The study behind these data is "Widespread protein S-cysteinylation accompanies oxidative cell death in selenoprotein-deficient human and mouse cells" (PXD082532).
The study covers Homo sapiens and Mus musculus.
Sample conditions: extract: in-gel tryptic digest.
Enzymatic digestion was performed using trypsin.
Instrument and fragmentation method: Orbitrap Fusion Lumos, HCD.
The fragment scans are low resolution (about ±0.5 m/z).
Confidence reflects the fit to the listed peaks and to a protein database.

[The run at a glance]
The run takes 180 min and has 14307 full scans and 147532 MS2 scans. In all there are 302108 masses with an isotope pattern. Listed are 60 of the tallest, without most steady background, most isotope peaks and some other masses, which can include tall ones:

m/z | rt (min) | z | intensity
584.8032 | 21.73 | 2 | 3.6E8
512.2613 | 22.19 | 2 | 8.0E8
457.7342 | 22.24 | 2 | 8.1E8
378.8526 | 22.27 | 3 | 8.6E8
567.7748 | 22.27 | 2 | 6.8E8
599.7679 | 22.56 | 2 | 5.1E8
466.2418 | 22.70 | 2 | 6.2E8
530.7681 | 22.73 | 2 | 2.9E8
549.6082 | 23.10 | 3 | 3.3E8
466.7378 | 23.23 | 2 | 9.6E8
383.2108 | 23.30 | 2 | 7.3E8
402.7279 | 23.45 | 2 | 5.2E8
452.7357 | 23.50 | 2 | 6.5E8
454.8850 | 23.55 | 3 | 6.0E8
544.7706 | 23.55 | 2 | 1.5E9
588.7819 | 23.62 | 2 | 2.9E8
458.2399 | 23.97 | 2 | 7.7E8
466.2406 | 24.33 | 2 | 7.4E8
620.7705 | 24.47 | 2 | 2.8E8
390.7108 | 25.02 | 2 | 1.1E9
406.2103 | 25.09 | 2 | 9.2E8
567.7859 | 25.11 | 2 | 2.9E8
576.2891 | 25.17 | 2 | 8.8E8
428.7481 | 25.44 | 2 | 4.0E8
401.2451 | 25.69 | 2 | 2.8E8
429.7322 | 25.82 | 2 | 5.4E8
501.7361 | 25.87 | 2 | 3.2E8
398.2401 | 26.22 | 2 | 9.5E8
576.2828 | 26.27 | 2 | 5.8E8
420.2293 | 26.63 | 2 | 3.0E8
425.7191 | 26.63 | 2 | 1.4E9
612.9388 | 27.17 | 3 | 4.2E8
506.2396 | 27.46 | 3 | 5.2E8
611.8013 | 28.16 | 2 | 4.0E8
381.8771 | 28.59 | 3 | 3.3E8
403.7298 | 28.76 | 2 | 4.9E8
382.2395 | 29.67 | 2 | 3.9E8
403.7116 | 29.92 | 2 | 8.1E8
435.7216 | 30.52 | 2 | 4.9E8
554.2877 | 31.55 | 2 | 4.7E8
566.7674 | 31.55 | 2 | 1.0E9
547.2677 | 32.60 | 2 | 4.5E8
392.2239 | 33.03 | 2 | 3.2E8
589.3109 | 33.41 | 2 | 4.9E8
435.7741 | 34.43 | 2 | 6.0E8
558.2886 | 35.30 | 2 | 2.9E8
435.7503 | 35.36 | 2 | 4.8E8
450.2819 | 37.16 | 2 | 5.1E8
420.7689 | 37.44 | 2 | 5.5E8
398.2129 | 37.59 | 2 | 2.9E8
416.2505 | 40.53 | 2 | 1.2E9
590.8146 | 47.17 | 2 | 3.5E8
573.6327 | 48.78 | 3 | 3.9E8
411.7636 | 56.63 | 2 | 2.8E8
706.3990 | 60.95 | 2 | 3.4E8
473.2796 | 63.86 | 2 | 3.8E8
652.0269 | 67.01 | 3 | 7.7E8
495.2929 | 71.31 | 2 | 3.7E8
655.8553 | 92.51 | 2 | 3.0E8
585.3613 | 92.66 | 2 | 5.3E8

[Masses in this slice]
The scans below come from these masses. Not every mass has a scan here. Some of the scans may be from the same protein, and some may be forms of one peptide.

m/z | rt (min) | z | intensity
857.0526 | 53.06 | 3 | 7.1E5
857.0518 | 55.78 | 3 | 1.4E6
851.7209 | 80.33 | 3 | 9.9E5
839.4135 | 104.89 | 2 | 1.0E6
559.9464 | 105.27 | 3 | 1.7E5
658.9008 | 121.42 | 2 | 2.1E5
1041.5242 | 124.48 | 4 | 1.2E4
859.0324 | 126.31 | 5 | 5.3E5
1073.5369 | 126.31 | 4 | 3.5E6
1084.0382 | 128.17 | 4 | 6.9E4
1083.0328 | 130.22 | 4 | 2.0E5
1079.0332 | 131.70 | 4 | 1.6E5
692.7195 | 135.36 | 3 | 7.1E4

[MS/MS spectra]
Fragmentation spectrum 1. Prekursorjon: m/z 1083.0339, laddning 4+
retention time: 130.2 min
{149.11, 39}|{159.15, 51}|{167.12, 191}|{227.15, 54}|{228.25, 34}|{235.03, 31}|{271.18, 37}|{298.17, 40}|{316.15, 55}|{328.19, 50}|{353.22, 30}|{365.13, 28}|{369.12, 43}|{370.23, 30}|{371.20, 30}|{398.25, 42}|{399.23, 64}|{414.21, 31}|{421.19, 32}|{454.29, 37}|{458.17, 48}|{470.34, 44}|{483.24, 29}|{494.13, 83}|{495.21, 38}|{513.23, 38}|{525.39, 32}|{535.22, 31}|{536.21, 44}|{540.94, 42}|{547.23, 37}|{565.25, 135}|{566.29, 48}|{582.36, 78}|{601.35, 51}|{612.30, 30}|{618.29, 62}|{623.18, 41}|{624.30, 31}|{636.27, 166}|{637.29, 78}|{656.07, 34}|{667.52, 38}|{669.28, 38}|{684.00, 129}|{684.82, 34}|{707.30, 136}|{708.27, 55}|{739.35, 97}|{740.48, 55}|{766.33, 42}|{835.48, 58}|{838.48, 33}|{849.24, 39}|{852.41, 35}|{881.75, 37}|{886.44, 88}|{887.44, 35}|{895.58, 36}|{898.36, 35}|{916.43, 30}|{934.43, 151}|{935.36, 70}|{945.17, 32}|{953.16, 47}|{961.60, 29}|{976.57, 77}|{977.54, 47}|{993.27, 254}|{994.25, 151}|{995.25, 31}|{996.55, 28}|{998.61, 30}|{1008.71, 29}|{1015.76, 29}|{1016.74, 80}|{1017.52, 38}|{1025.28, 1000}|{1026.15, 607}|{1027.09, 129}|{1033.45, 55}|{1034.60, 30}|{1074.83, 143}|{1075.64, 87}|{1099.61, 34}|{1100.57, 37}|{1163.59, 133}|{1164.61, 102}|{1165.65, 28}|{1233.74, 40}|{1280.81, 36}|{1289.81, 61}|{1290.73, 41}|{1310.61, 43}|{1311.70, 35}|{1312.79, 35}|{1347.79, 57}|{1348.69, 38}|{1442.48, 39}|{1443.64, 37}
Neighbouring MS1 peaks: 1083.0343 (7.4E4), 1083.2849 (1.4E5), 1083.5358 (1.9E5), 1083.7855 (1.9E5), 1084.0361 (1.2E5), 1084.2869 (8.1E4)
Explained peaks: no assignments
Peptide call: unassigned

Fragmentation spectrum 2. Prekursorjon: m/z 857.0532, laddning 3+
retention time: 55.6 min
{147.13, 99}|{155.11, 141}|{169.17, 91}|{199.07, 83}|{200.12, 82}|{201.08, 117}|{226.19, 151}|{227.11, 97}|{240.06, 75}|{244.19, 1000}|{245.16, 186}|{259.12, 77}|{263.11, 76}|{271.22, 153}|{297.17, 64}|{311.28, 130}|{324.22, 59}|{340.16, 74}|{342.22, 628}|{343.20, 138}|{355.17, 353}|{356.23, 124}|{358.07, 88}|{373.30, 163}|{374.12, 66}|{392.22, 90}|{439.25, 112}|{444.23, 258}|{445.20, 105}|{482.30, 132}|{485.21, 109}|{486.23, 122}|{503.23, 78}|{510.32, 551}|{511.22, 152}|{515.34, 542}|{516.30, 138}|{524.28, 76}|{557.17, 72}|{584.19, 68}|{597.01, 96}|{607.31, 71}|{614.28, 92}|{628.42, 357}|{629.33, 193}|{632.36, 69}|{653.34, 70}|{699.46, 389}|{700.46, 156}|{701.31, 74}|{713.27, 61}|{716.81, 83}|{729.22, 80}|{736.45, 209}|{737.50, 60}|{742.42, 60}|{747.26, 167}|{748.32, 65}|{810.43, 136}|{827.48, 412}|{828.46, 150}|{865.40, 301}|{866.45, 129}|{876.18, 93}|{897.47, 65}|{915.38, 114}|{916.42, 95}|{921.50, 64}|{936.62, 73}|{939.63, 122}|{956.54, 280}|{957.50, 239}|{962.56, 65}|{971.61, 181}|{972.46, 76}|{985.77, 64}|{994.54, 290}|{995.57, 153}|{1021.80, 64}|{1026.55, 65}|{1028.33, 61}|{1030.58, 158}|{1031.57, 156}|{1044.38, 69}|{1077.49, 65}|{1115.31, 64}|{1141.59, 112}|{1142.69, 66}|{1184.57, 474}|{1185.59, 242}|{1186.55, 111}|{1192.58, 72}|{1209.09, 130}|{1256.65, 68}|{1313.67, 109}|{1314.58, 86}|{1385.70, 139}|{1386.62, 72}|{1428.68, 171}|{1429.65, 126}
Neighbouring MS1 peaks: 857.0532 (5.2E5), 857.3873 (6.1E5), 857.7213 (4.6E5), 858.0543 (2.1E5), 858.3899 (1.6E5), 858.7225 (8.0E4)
Explained peaks:
ion	m/z
y1	147.13
y2	244.19
y3	373.30
y4	444.23
y5	515.34
y6	628.42
y7	699.46
y8	827.48
y9	956.54
y10	1184.57
y11	1313.67
y12	1428.68
y17 2+	1030.58
b3	271.22
b4	342.22
b5	439.25
b6	510.32
b7	607.31
b8	736.45
b9	865.40
b10	994.54
b11	1141.59
b12	1256.65
b13	1385.70
b17 2+	971.61
y2-H2O	226.19
y8-NH3	810.43
b4-H2O	324.22
b17-H2O 2+	962.56
a6	482.30
y4 isotope	445.20
b6 isotope	511.22
y5 isotope	516.30
y6 isotope	629.33
y7 isotope	700.46
b8 isotope	737.50
y8 isotope	828.46
b9 isotope	866.45
b10 isotope	995.57
b11 isotope	1142.69
y11 isotope	1314.58
b13 isotope	1386.62
y12 isotope	1429.65
Peptide call: KAAAPAPEEEM[+15.9949]DEC[+125.0477]EQALAAEPK, very high

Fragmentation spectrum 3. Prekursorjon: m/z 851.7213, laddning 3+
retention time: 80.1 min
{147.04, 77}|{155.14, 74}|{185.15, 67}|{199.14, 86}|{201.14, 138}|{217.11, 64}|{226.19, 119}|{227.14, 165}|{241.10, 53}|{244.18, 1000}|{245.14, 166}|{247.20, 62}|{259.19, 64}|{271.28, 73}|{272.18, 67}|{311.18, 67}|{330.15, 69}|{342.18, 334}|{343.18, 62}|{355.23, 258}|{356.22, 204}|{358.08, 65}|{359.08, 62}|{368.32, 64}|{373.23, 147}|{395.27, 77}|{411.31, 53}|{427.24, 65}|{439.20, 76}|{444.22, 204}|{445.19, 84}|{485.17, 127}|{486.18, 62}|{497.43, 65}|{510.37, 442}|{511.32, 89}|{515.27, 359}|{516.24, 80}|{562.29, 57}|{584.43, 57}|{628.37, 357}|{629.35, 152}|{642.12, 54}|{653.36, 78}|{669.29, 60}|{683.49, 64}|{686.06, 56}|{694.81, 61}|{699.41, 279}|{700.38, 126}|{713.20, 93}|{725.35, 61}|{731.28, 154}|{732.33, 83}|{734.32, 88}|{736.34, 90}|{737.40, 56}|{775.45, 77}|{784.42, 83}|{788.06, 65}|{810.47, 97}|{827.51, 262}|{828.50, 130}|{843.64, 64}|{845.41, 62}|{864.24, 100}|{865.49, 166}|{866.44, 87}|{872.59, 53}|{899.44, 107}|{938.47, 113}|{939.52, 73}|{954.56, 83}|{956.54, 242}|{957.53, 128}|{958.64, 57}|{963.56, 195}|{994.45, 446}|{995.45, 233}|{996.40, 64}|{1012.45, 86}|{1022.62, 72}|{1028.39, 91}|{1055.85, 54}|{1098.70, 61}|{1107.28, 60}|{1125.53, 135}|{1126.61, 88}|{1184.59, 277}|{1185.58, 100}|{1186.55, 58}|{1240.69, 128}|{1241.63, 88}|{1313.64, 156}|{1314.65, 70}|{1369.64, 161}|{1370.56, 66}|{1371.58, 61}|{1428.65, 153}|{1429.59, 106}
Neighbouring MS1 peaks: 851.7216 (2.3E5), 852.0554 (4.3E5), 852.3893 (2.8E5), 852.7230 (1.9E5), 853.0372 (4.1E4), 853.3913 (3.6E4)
Relative to scan 2, this peptide measures about 16.00 Da lighter. Recurring here: scan 2's y5, y6, y7, y8, y9, y10, y11 and y12. Shifted by that mass, divided by the ion's charge: that scan's b11 to 1125.53, b12 to 1240.69, b13 to 1369.64, b17 2+ to 963.56, y17 2+ to 1022.62.
Explained peaks:
ion	m/z
y1	147.04
y2	244.18
y3	373.23
y4	444.22
y5	515.27
y6	628.37
y7	699.41
y8	827.51
y9	956.54
y10	1184.59
y11	1313.64
y12	1428.65
y17 2+	1022.62
b3	271.28
b4	342.18
b5	439.20
b6	510.37
b8	736.34
b9	865.49
b10	994.45
b11	1125.53
b12	1240.69
b13	1369.64
b15 2+	864.24
b17 2+	963.56
y2-H2O	226.19
y2-NH3	227.14
y3-H2O	355.23
y4-NH3	427.24
y8-NH3	810.47
y9-H2O	938.47
b17-H2O 2+	954.56
a5	411.31
y4 isotope	445.19
b6 isotope	511.32
y5 isotope	516.24
y6 isotope	629.35
y7 isotope	700.38
b8 isotope	737.40
y8 isotope	828.50
b9 isotope	866.44
y9 isotope	957.53
b10 isotope	995.45
b11 isotope	1126.61
y10 isotope	1185.58
b12 isotope	1241.63
y11 isotope	1314.65
b13 isotope	1370.56
y12 isotope	1429.59
Peptide call: KAAAPAPEEEMDEC[+125.0477]EQALAAEPK, very high

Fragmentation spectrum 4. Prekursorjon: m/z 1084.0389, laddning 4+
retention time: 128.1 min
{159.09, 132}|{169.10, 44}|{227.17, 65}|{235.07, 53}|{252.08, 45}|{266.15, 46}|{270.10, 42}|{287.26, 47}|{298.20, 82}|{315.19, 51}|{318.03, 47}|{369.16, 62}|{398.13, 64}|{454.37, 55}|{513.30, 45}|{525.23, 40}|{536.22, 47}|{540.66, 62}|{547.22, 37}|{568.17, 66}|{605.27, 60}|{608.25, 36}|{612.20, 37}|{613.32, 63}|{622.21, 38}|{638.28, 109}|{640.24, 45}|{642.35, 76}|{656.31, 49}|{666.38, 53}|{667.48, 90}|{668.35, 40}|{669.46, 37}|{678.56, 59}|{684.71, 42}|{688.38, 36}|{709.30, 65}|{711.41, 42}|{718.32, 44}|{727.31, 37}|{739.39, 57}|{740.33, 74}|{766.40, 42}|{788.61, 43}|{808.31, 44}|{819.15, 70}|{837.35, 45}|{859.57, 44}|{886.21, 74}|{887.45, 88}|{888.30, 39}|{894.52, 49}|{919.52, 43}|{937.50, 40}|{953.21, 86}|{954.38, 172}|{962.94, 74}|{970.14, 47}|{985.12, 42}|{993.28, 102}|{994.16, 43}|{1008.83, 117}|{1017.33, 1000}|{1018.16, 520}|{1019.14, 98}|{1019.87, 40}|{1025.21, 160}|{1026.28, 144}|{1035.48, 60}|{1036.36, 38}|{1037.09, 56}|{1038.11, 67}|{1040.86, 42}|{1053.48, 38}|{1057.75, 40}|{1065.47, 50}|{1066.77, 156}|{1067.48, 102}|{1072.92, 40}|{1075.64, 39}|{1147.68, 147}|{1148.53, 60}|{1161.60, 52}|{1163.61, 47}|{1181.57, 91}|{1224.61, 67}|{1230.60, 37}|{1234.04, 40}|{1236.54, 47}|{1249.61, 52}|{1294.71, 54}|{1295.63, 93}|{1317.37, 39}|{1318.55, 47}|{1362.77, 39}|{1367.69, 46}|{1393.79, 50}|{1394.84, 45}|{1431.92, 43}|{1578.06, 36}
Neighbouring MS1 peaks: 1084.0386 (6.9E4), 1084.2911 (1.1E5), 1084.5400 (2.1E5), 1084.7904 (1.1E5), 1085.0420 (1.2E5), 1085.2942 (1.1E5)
Explained peaks: no assignments
Peptide call: none found

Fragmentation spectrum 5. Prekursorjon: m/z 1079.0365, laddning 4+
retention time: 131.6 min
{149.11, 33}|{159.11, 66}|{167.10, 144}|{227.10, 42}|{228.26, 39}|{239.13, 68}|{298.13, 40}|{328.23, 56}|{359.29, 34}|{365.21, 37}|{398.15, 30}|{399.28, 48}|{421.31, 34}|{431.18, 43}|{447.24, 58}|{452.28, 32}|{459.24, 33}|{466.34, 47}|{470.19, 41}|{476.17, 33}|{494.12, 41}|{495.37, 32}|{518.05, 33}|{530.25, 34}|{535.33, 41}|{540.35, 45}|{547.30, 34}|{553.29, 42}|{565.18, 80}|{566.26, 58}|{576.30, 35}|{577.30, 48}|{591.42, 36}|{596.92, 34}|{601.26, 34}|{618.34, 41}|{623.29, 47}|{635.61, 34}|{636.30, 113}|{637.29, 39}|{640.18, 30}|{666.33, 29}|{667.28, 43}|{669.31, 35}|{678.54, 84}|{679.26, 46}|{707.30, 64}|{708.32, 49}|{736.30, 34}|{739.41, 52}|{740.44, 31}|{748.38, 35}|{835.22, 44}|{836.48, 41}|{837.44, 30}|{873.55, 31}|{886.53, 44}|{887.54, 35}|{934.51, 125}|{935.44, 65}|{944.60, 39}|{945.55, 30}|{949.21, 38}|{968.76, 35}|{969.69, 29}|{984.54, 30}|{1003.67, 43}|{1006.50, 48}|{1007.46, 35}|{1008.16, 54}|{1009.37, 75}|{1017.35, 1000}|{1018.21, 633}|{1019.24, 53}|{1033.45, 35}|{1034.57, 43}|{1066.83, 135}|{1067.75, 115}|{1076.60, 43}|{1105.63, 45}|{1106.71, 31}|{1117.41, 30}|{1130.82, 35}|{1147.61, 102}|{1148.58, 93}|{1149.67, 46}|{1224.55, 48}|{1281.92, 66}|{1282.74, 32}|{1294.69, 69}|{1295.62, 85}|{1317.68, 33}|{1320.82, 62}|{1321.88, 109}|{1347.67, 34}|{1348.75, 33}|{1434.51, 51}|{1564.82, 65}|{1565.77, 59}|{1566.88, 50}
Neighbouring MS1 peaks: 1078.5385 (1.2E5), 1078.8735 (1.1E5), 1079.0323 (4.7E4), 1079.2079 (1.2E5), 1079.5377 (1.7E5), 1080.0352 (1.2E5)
Explained peaks: no assignments
Peptide call: unidentified

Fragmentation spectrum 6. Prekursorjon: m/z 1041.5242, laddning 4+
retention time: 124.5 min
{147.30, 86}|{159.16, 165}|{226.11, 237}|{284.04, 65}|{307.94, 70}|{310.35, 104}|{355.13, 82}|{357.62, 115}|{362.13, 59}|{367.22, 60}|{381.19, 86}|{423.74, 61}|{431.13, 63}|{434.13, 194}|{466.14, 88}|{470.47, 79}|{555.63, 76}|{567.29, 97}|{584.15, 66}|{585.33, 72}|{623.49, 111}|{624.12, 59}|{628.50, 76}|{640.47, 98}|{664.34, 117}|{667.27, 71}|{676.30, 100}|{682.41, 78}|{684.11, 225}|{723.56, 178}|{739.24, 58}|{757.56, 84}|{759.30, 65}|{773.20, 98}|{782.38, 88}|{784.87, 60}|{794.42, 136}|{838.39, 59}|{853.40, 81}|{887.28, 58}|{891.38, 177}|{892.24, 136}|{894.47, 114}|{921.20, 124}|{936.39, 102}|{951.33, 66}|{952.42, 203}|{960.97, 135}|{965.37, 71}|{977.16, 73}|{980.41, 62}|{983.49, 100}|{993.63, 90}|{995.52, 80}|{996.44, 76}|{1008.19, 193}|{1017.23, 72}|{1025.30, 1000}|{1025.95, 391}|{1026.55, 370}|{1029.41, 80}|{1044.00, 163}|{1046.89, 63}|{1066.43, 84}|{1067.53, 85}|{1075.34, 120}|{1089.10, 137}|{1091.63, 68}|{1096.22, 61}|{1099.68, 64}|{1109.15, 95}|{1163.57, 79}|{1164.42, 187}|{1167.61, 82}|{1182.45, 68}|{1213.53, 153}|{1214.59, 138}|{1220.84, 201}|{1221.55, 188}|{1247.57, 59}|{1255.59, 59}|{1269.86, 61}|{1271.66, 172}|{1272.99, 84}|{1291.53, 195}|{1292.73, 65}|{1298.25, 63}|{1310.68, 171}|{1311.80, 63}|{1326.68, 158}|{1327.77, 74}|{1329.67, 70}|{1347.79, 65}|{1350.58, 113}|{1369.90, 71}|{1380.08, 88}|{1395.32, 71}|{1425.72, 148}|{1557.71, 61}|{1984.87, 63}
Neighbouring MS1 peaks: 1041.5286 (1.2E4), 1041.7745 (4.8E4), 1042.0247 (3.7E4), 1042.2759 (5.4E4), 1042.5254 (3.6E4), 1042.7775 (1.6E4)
Explained peaks:
ion	m/z
y1	147.30
y5	682.41
y8	965.37
y9	1066.43
y11	1310.68
y18 2+	1025.30
y29 3+	1099.68
b5	470.47
b10	995.52
b17 2+	894.47
y5-H2O	664.34
b11-NH3	1164.42
b13-NH3	1350.58
b4-H2O or y3-NH3	381.19
Imm-W	159.16
y11 isotope	1311.80
Peptide call: TPEAAAQVVQWVSFADSDIVPPASTWVFPTLGIM[+15.9949]HHNK, high

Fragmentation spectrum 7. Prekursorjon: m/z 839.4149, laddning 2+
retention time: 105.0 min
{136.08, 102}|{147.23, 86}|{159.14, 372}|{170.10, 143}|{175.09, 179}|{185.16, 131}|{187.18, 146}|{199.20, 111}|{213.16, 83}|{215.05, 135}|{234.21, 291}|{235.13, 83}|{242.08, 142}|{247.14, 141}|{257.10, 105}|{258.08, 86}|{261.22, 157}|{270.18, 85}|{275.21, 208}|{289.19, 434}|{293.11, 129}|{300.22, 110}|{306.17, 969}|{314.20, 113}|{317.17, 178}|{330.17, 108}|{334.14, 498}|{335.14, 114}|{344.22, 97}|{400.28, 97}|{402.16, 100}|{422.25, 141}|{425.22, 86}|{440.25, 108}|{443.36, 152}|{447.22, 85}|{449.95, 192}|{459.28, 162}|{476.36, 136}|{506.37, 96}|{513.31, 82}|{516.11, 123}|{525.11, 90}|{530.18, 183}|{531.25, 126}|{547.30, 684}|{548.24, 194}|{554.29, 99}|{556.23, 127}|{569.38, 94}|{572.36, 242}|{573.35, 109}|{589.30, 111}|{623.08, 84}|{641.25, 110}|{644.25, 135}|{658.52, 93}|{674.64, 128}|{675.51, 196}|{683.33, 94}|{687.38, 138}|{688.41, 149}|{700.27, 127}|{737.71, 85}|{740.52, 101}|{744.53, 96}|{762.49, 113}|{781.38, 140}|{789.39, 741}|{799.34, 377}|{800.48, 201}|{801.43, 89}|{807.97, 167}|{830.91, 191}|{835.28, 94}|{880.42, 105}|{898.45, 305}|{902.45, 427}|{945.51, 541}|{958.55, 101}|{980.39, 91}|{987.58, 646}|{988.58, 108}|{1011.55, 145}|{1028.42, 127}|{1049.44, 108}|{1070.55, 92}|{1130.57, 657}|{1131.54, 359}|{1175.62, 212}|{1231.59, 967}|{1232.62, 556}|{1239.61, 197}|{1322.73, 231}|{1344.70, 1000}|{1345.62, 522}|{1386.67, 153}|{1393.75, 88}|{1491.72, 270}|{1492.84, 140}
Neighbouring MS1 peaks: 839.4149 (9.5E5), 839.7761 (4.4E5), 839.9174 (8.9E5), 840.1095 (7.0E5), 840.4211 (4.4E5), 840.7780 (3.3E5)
Explained peaks:
ion	m/z
y1	175.09
y4	547.30
y5	675.51
y6	789.39
y7	902.45
y8	1130.57
y9	1231.59
y10	1344.70
y11	1491.72
b2	334.14
b3	447.22
b4	548.24
a2	306.17
b4-H2O or y4-NH3	530.18
y9 isotope	1232.62
y10 isotope	1345.62
y11 isotope	1492.84
Peptide call: WFLTC[+125.0477]INQPQFR, very high

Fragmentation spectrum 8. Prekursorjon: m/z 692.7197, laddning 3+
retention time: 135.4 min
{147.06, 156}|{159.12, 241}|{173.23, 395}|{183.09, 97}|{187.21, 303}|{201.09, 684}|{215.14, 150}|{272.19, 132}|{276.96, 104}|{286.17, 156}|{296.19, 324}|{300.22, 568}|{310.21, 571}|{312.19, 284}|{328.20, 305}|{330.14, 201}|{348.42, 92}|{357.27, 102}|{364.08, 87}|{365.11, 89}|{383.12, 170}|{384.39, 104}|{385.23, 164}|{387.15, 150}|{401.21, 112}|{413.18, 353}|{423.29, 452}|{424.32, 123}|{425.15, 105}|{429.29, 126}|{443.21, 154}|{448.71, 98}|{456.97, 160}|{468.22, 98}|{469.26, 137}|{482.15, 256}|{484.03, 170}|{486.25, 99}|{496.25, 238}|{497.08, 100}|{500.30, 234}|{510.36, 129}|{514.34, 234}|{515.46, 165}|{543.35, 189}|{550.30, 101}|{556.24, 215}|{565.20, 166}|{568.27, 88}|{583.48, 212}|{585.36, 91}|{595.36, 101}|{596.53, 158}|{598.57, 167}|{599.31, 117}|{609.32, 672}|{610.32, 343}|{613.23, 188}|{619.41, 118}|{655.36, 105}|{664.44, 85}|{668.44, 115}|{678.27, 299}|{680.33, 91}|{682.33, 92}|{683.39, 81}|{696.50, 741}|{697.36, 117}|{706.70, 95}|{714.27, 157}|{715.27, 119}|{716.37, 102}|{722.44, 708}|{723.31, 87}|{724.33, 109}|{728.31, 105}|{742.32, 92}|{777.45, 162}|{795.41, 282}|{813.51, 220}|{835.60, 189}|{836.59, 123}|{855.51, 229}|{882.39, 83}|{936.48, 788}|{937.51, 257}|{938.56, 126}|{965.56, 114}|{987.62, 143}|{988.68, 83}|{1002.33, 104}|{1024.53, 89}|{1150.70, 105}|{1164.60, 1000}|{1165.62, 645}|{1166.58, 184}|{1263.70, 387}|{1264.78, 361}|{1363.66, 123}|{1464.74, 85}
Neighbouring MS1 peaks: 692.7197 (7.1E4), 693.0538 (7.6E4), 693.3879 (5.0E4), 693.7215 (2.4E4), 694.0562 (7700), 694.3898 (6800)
Explained peaks:
ion	m/z
y1	147.06
y2	310.21
y3	423.29
y4	609.32
y5	722.44
y6	835.60
y7	936.48
y8	1164.60
y9	1263.70
b2	201.09
b4	385.23
b5	500.30
b8	813.51
b9 2+	456.97
b16 2+	965.56
b2-H2O	183.09
b3-H2O	296.19
b6-H2O	595.36
b7-H2O	696.50
a2	173.23
a3	286.17
a4	357.27
a6	585.36
Imm-W	159.12
y3 isotope	424.32
y4 isotope	610.32
b7-H2O isotope	697.36
y5 isotope	723.31
y6 isotope	836.59
y7 isotope	937.51
y8 isotope	1165.62
y9 isotope	1264.78
Peptide call: VTLADITVVC[+125.0477]TLLWLYK, very high

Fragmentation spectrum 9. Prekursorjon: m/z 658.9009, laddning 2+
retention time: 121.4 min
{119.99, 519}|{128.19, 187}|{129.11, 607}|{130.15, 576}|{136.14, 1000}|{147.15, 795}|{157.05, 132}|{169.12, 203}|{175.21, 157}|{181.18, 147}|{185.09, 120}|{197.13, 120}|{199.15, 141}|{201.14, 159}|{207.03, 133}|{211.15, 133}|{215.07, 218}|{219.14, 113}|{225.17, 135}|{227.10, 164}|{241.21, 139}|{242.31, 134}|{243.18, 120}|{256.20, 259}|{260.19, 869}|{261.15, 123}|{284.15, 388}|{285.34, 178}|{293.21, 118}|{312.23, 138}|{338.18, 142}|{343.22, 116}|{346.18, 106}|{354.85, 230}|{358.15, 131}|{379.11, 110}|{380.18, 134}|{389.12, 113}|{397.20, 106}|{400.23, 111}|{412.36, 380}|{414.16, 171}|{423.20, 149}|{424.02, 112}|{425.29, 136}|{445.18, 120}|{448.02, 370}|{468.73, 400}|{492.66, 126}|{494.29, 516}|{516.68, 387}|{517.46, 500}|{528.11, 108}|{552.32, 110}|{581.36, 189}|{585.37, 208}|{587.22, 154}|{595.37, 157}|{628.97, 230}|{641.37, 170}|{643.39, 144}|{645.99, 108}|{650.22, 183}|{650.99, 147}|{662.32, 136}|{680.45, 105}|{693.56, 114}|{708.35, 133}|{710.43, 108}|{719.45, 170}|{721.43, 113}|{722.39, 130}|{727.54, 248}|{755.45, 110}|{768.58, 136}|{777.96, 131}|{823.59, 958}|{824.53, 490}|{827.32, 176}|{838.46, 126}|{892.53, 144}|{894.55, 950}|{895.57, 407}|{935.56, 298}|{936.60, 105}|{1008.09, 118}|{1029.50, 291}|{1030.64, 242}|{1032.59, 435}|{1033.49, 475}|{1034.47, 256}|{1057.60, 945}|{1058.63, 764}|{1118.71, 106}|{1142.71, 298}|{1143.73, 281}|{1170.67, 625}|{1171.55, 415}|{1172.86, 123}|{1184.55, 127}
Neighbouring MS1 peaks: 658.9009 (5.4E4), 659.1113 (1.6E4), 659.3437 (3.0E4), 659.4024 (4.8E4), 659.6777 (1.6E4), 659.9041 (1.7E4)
Explained peaks:
ion	m/z
y1	147.15
y2	260.19
y3	423.20
y4	494.29
y6	722.39
y8	892.53
y10	1118.71
b1	199.15
b2	312.23
b3	425.29
b5	595.37
b7	823.59
b7 2+	412.36
b8	894.55
b8 2+	448.02
b9	1057.60
b10	1170.67
y1-H2O	129.11
a2	284.15
a3	397.20
Imm-Y	136.14
b7 isotope	824.53
b8 isotope	895.57
b9 isotope	1058.63
b10 isotope	1171.55
Peptide call: [+42.0106]-RILGLLDAYLK, moderate

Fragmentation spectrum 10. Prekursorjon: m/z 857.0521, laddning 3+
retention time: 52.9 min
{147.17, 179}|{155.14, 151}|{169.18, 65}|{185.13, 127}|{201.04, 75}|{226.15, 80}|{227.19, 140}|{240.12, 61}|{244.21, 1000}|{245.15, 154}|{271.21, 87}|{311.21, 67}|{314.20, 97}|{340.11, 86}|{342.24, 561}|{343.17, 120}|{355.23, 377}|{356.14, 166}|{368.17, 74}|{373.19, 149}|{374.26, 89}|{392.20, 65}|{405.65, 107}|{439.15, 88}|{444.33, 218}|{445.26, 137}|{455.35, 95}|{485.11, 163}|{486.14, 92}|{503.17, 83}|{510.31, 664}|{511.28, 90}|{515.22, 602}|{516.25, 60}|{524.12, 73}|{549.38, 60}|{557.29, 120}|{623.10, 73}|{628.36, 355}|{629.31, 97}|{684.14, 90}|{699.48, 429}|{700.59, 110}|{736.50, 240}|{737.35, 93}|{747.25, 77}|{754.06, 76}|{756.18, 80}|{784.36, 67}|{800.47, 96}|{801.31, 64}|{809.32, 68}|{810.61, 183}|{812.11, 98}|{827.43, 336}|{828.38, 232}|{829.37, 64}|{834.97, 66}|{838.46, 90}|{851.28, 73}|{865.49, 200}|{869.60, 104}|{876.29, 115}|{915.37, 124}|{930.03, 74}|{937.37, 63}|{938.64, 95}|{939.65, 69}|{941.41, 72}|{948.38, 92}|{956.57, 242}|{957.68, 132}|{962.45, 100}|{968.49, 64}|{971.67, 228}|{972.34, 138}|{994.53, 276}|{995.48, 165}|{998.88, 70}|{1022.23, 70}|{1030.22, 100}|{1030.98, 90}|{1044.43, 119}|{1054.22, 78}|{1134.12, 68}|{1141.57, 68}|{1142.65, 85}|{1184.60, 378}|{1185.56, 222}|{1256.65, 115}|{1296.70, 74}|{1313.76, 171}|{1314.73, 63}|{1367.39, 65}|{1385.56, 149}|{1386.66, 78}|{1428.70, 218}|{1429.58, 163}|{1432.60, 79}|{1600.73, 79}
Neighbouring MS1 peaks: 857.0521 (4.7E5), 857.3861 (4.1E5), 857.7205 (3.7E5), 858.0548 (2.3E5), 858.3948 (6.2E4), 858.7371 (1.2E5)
The same precursor as scan 2, but 3 min earlier. Shared peaks include that scan's y5, y6, y7, y8, y9, y10, y11 and y12.
Explained peaks:
ion	m/z
y1	147.17
y2	244.21
y3	373.19
y4	444.33
y5	515.22
y6	628.36
y7	699.48
y8	827.43
y9	956.57
y10	1184.60
y11	1313.76
y12	1428.70
b3	271.21
b4	342.24
b6	510.31
b8	736.50
b9	865.49
b10	994.53
b11	1141.57
b12	1256.65
b13	1385.56
b17 2+	971.67
y2-H2O	226.15
y2-NH3	227.19
y3-H2O	355.23
y11-NH3	1296.70
b17-H2O 2+	962.45
parent-H2O 3+	851.28
b6 isotope	511.28
y5 isotope	516.25
y6 isotope	629.31
y7 isotope	700.59
b8 isotope	737.35
y9 isotope	957.68
b10 isotope	995.48
y11 isotope	1314.73
b13 isotope	1386.66
y12 isotope	1429.58
Peptide call: KAAAPAPEEEM[+15.9949]DEC[+125.0477]EQALAAEPK, very high

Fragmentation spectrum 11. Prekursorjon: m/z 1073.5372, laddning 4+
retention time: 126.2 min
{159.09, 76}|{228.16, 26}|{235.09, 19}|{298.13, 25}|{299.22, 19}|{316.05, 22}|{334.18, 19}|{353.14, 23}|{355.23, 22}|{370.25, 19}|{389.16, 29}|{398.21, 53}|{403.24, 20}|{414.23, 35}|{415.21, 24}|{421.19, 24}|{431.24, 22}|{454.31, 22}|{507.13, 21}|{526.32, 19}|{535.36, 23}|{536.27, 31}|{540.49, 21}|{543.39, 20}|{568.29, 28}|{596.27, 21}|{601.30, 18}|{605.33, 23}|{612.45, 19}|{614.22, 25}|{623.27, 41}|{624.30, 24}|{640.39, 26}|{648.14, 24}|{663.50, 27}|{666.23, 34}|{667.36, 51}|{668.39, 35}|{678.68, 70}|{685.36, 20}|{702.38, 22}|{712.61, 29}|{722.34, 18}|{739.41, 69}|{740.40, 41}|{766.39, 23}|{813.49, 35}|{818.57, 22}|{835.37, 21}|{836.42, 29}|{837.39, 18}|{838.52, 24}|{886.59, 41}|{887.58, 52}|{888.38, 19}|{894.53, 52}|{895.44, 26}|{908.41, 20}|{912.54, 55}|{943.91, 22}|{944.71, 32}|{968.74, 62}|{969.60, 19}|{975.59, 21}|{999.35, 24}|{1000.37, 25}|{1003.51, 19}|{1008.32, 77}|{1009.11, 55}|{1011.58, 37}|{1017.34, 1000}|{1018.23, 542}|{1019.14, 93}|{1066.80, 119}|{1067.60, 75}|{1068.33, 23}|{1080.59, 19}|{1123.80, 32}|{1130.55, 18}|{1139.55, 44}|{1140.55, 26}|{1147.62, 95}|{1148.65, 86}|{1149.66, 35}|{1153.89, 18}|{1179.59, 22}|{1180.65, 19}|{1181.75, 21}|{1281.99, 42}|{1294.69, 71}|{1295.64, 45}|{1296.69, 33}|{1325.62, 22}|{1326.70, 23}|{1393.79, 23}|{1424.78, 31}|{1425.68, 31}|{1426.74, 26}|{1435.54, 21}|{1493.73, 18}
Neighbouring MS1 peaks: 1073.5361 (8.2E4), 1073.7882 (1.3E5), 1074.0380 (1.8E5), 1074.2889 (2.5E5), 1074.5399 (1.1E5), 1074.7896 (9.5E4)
Explained peaks:
ion	m/z
y3	398.21
y4	535.36
y5	666.23
y7	836.42
y10	1147.62
y11	1294.69
y12	1393.79
y18 2+	1017.34
y19 2+	1066.80
b6	543.39
b7	614.22
b8	685.36
b9	813.49
b10	912.54
b11	1011.58
b12	1139.55
b13	1325.62
b14	1424.78
b7-H2O	596.27
b8-H2O	667.36
b10-H2O	894.53
Imm-W	159.09
y7 isotope	837.39
b12 isotope	1140.55
y10 isotope	1148.65
y11 isotope	1295.64
b13 isotope	1326.70
b14 isotope	1425.68
Peptide call: GSTPEAAAQVVQWVSFADSDIVPPASTWVFPTLGIMHHNK, very high

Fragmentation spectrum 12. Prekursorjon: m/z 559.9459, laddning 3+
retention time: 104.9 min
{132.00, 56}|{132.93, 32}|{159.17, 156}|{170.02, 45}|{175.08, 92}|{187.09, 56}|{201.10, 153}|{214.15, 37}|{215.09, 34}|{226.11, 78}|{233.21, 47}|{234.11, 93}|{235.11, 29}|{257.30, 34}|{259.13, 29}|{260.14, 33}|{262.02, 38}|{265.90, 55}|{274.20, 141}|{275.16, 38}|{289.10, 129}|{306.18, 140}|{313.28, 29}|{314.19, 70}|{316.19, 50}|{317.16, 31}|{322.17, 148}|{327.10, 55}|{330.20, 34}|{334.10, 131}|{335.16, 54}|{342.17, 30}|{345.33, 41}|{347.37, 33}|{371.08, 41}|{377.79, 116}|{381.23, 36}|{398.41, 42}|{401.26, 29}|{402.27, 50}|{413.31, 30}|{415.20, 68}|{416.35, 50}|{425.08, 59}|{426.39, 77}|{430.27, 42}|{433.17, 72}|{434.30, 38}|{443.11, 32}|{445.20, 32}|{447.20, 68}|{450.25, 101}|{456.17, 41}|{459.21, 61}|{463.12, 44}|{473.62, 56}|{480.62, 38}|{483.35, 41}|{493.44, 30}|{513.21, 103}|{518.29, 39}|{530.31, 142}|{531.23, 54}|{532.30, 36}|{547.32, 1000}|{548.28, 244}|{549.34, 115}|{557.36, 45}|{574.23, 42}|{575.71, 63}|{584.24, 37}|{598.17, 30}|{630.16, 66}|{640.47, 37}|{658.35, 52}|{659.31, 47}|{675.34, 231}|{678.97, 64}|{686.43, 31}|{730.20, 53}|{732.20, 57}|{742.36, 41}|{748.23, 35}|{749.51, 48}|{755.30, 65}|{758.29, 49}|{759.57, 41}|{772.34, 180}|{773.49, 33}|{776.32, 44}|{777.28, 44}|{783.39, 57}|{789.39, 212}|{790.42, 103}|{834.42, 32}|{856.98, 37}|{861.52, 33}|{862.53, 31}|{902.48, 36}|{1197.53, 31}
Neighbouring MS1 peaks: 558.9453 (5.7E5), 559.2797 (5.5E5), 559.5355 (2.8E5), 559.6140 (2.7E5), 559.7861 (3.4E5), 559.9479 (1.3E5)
The same neutral mass as scan 7, at another charge and at about the same time. Recurring here: that scan's b2, b3, y1, y4, y5, y6 and y7.
Explained peaks:
ion	m/z
y1	175.08
y2	322.17
y3	450.25
y4	547.32
y4 2+	274.20
y5	675.34
y6	789.39
y7	902.48
b2	334.10
b3	447.20
b5	776.32
y3-NH3	433.17
y5-NH3	658.35
y6-NH3	772.34
b4-H2O	530.31
b5-H2O	758.29
a2	306.18
Imm-W	159.17
b4-H2O isotope	531.23
y6-NH3 isotope	773.49
y6 isotope	790.42
Peptide call: WFLTC[+125.0477]INQPQFR, very high

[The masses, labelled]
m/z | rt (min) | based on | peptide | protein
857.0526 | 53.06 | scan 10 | KAAAPAPEEEM[+15.9949]DEC[+125.0477]EQALAAEPK | EEF1G
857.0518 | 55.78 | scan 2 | KAAAPAPEEEM[+15.9949]DEC[+125.0477]EQALAAEPK | EEF1G
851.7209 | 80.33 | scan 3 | KAAAPAPEEEMDEC[+125.0477]EQALAAEPK | EEF1G
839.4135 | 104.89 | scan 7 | WFLTC[+125.0477]INQPQFR | EEF1G
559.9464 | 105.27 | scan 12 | WFLTC[+125.0477]INQPQFR | EEF1G
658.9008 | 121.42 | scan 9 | [+42.0106]-RILGLLDAYLK (uncertain) | EEF1G, if the peptide is right
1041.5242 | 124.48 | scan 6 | TPEAAAQVVQWVSFADSDIVPPASTWVFPTLGIM[+15.9949]HHNK | EEF1G
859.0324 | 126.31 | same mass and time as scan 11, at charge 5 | GSTPEAAAQVVQWVSFADSDIVPPASTWVFPTLGIMHHNK | EEF1G
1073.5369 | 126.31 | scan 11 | GSTPEAAAQVVQWVSFADSDIVPPASTWVFPTLGIMHHNK | EEF1G
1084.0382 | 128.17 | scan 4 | unassigned | -
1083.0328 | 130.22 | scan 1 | unassigned | -
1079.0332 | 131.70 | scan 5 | unassigned | -
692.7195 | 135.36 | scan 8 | VTLADITVVC[+125.0477]TLLWLYK | EEF1G

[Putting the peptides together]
- Scans 2, 3, 6, 7, 8, 10, 11 and 12: 5 peptides of Elongation factor 1-gamma (EEF1G, P26641, Homo sapiens). These scans cover residues 86-125, 157-173, 190-201 and 253-275 of its 437 residues. Scan 9 may belong here too.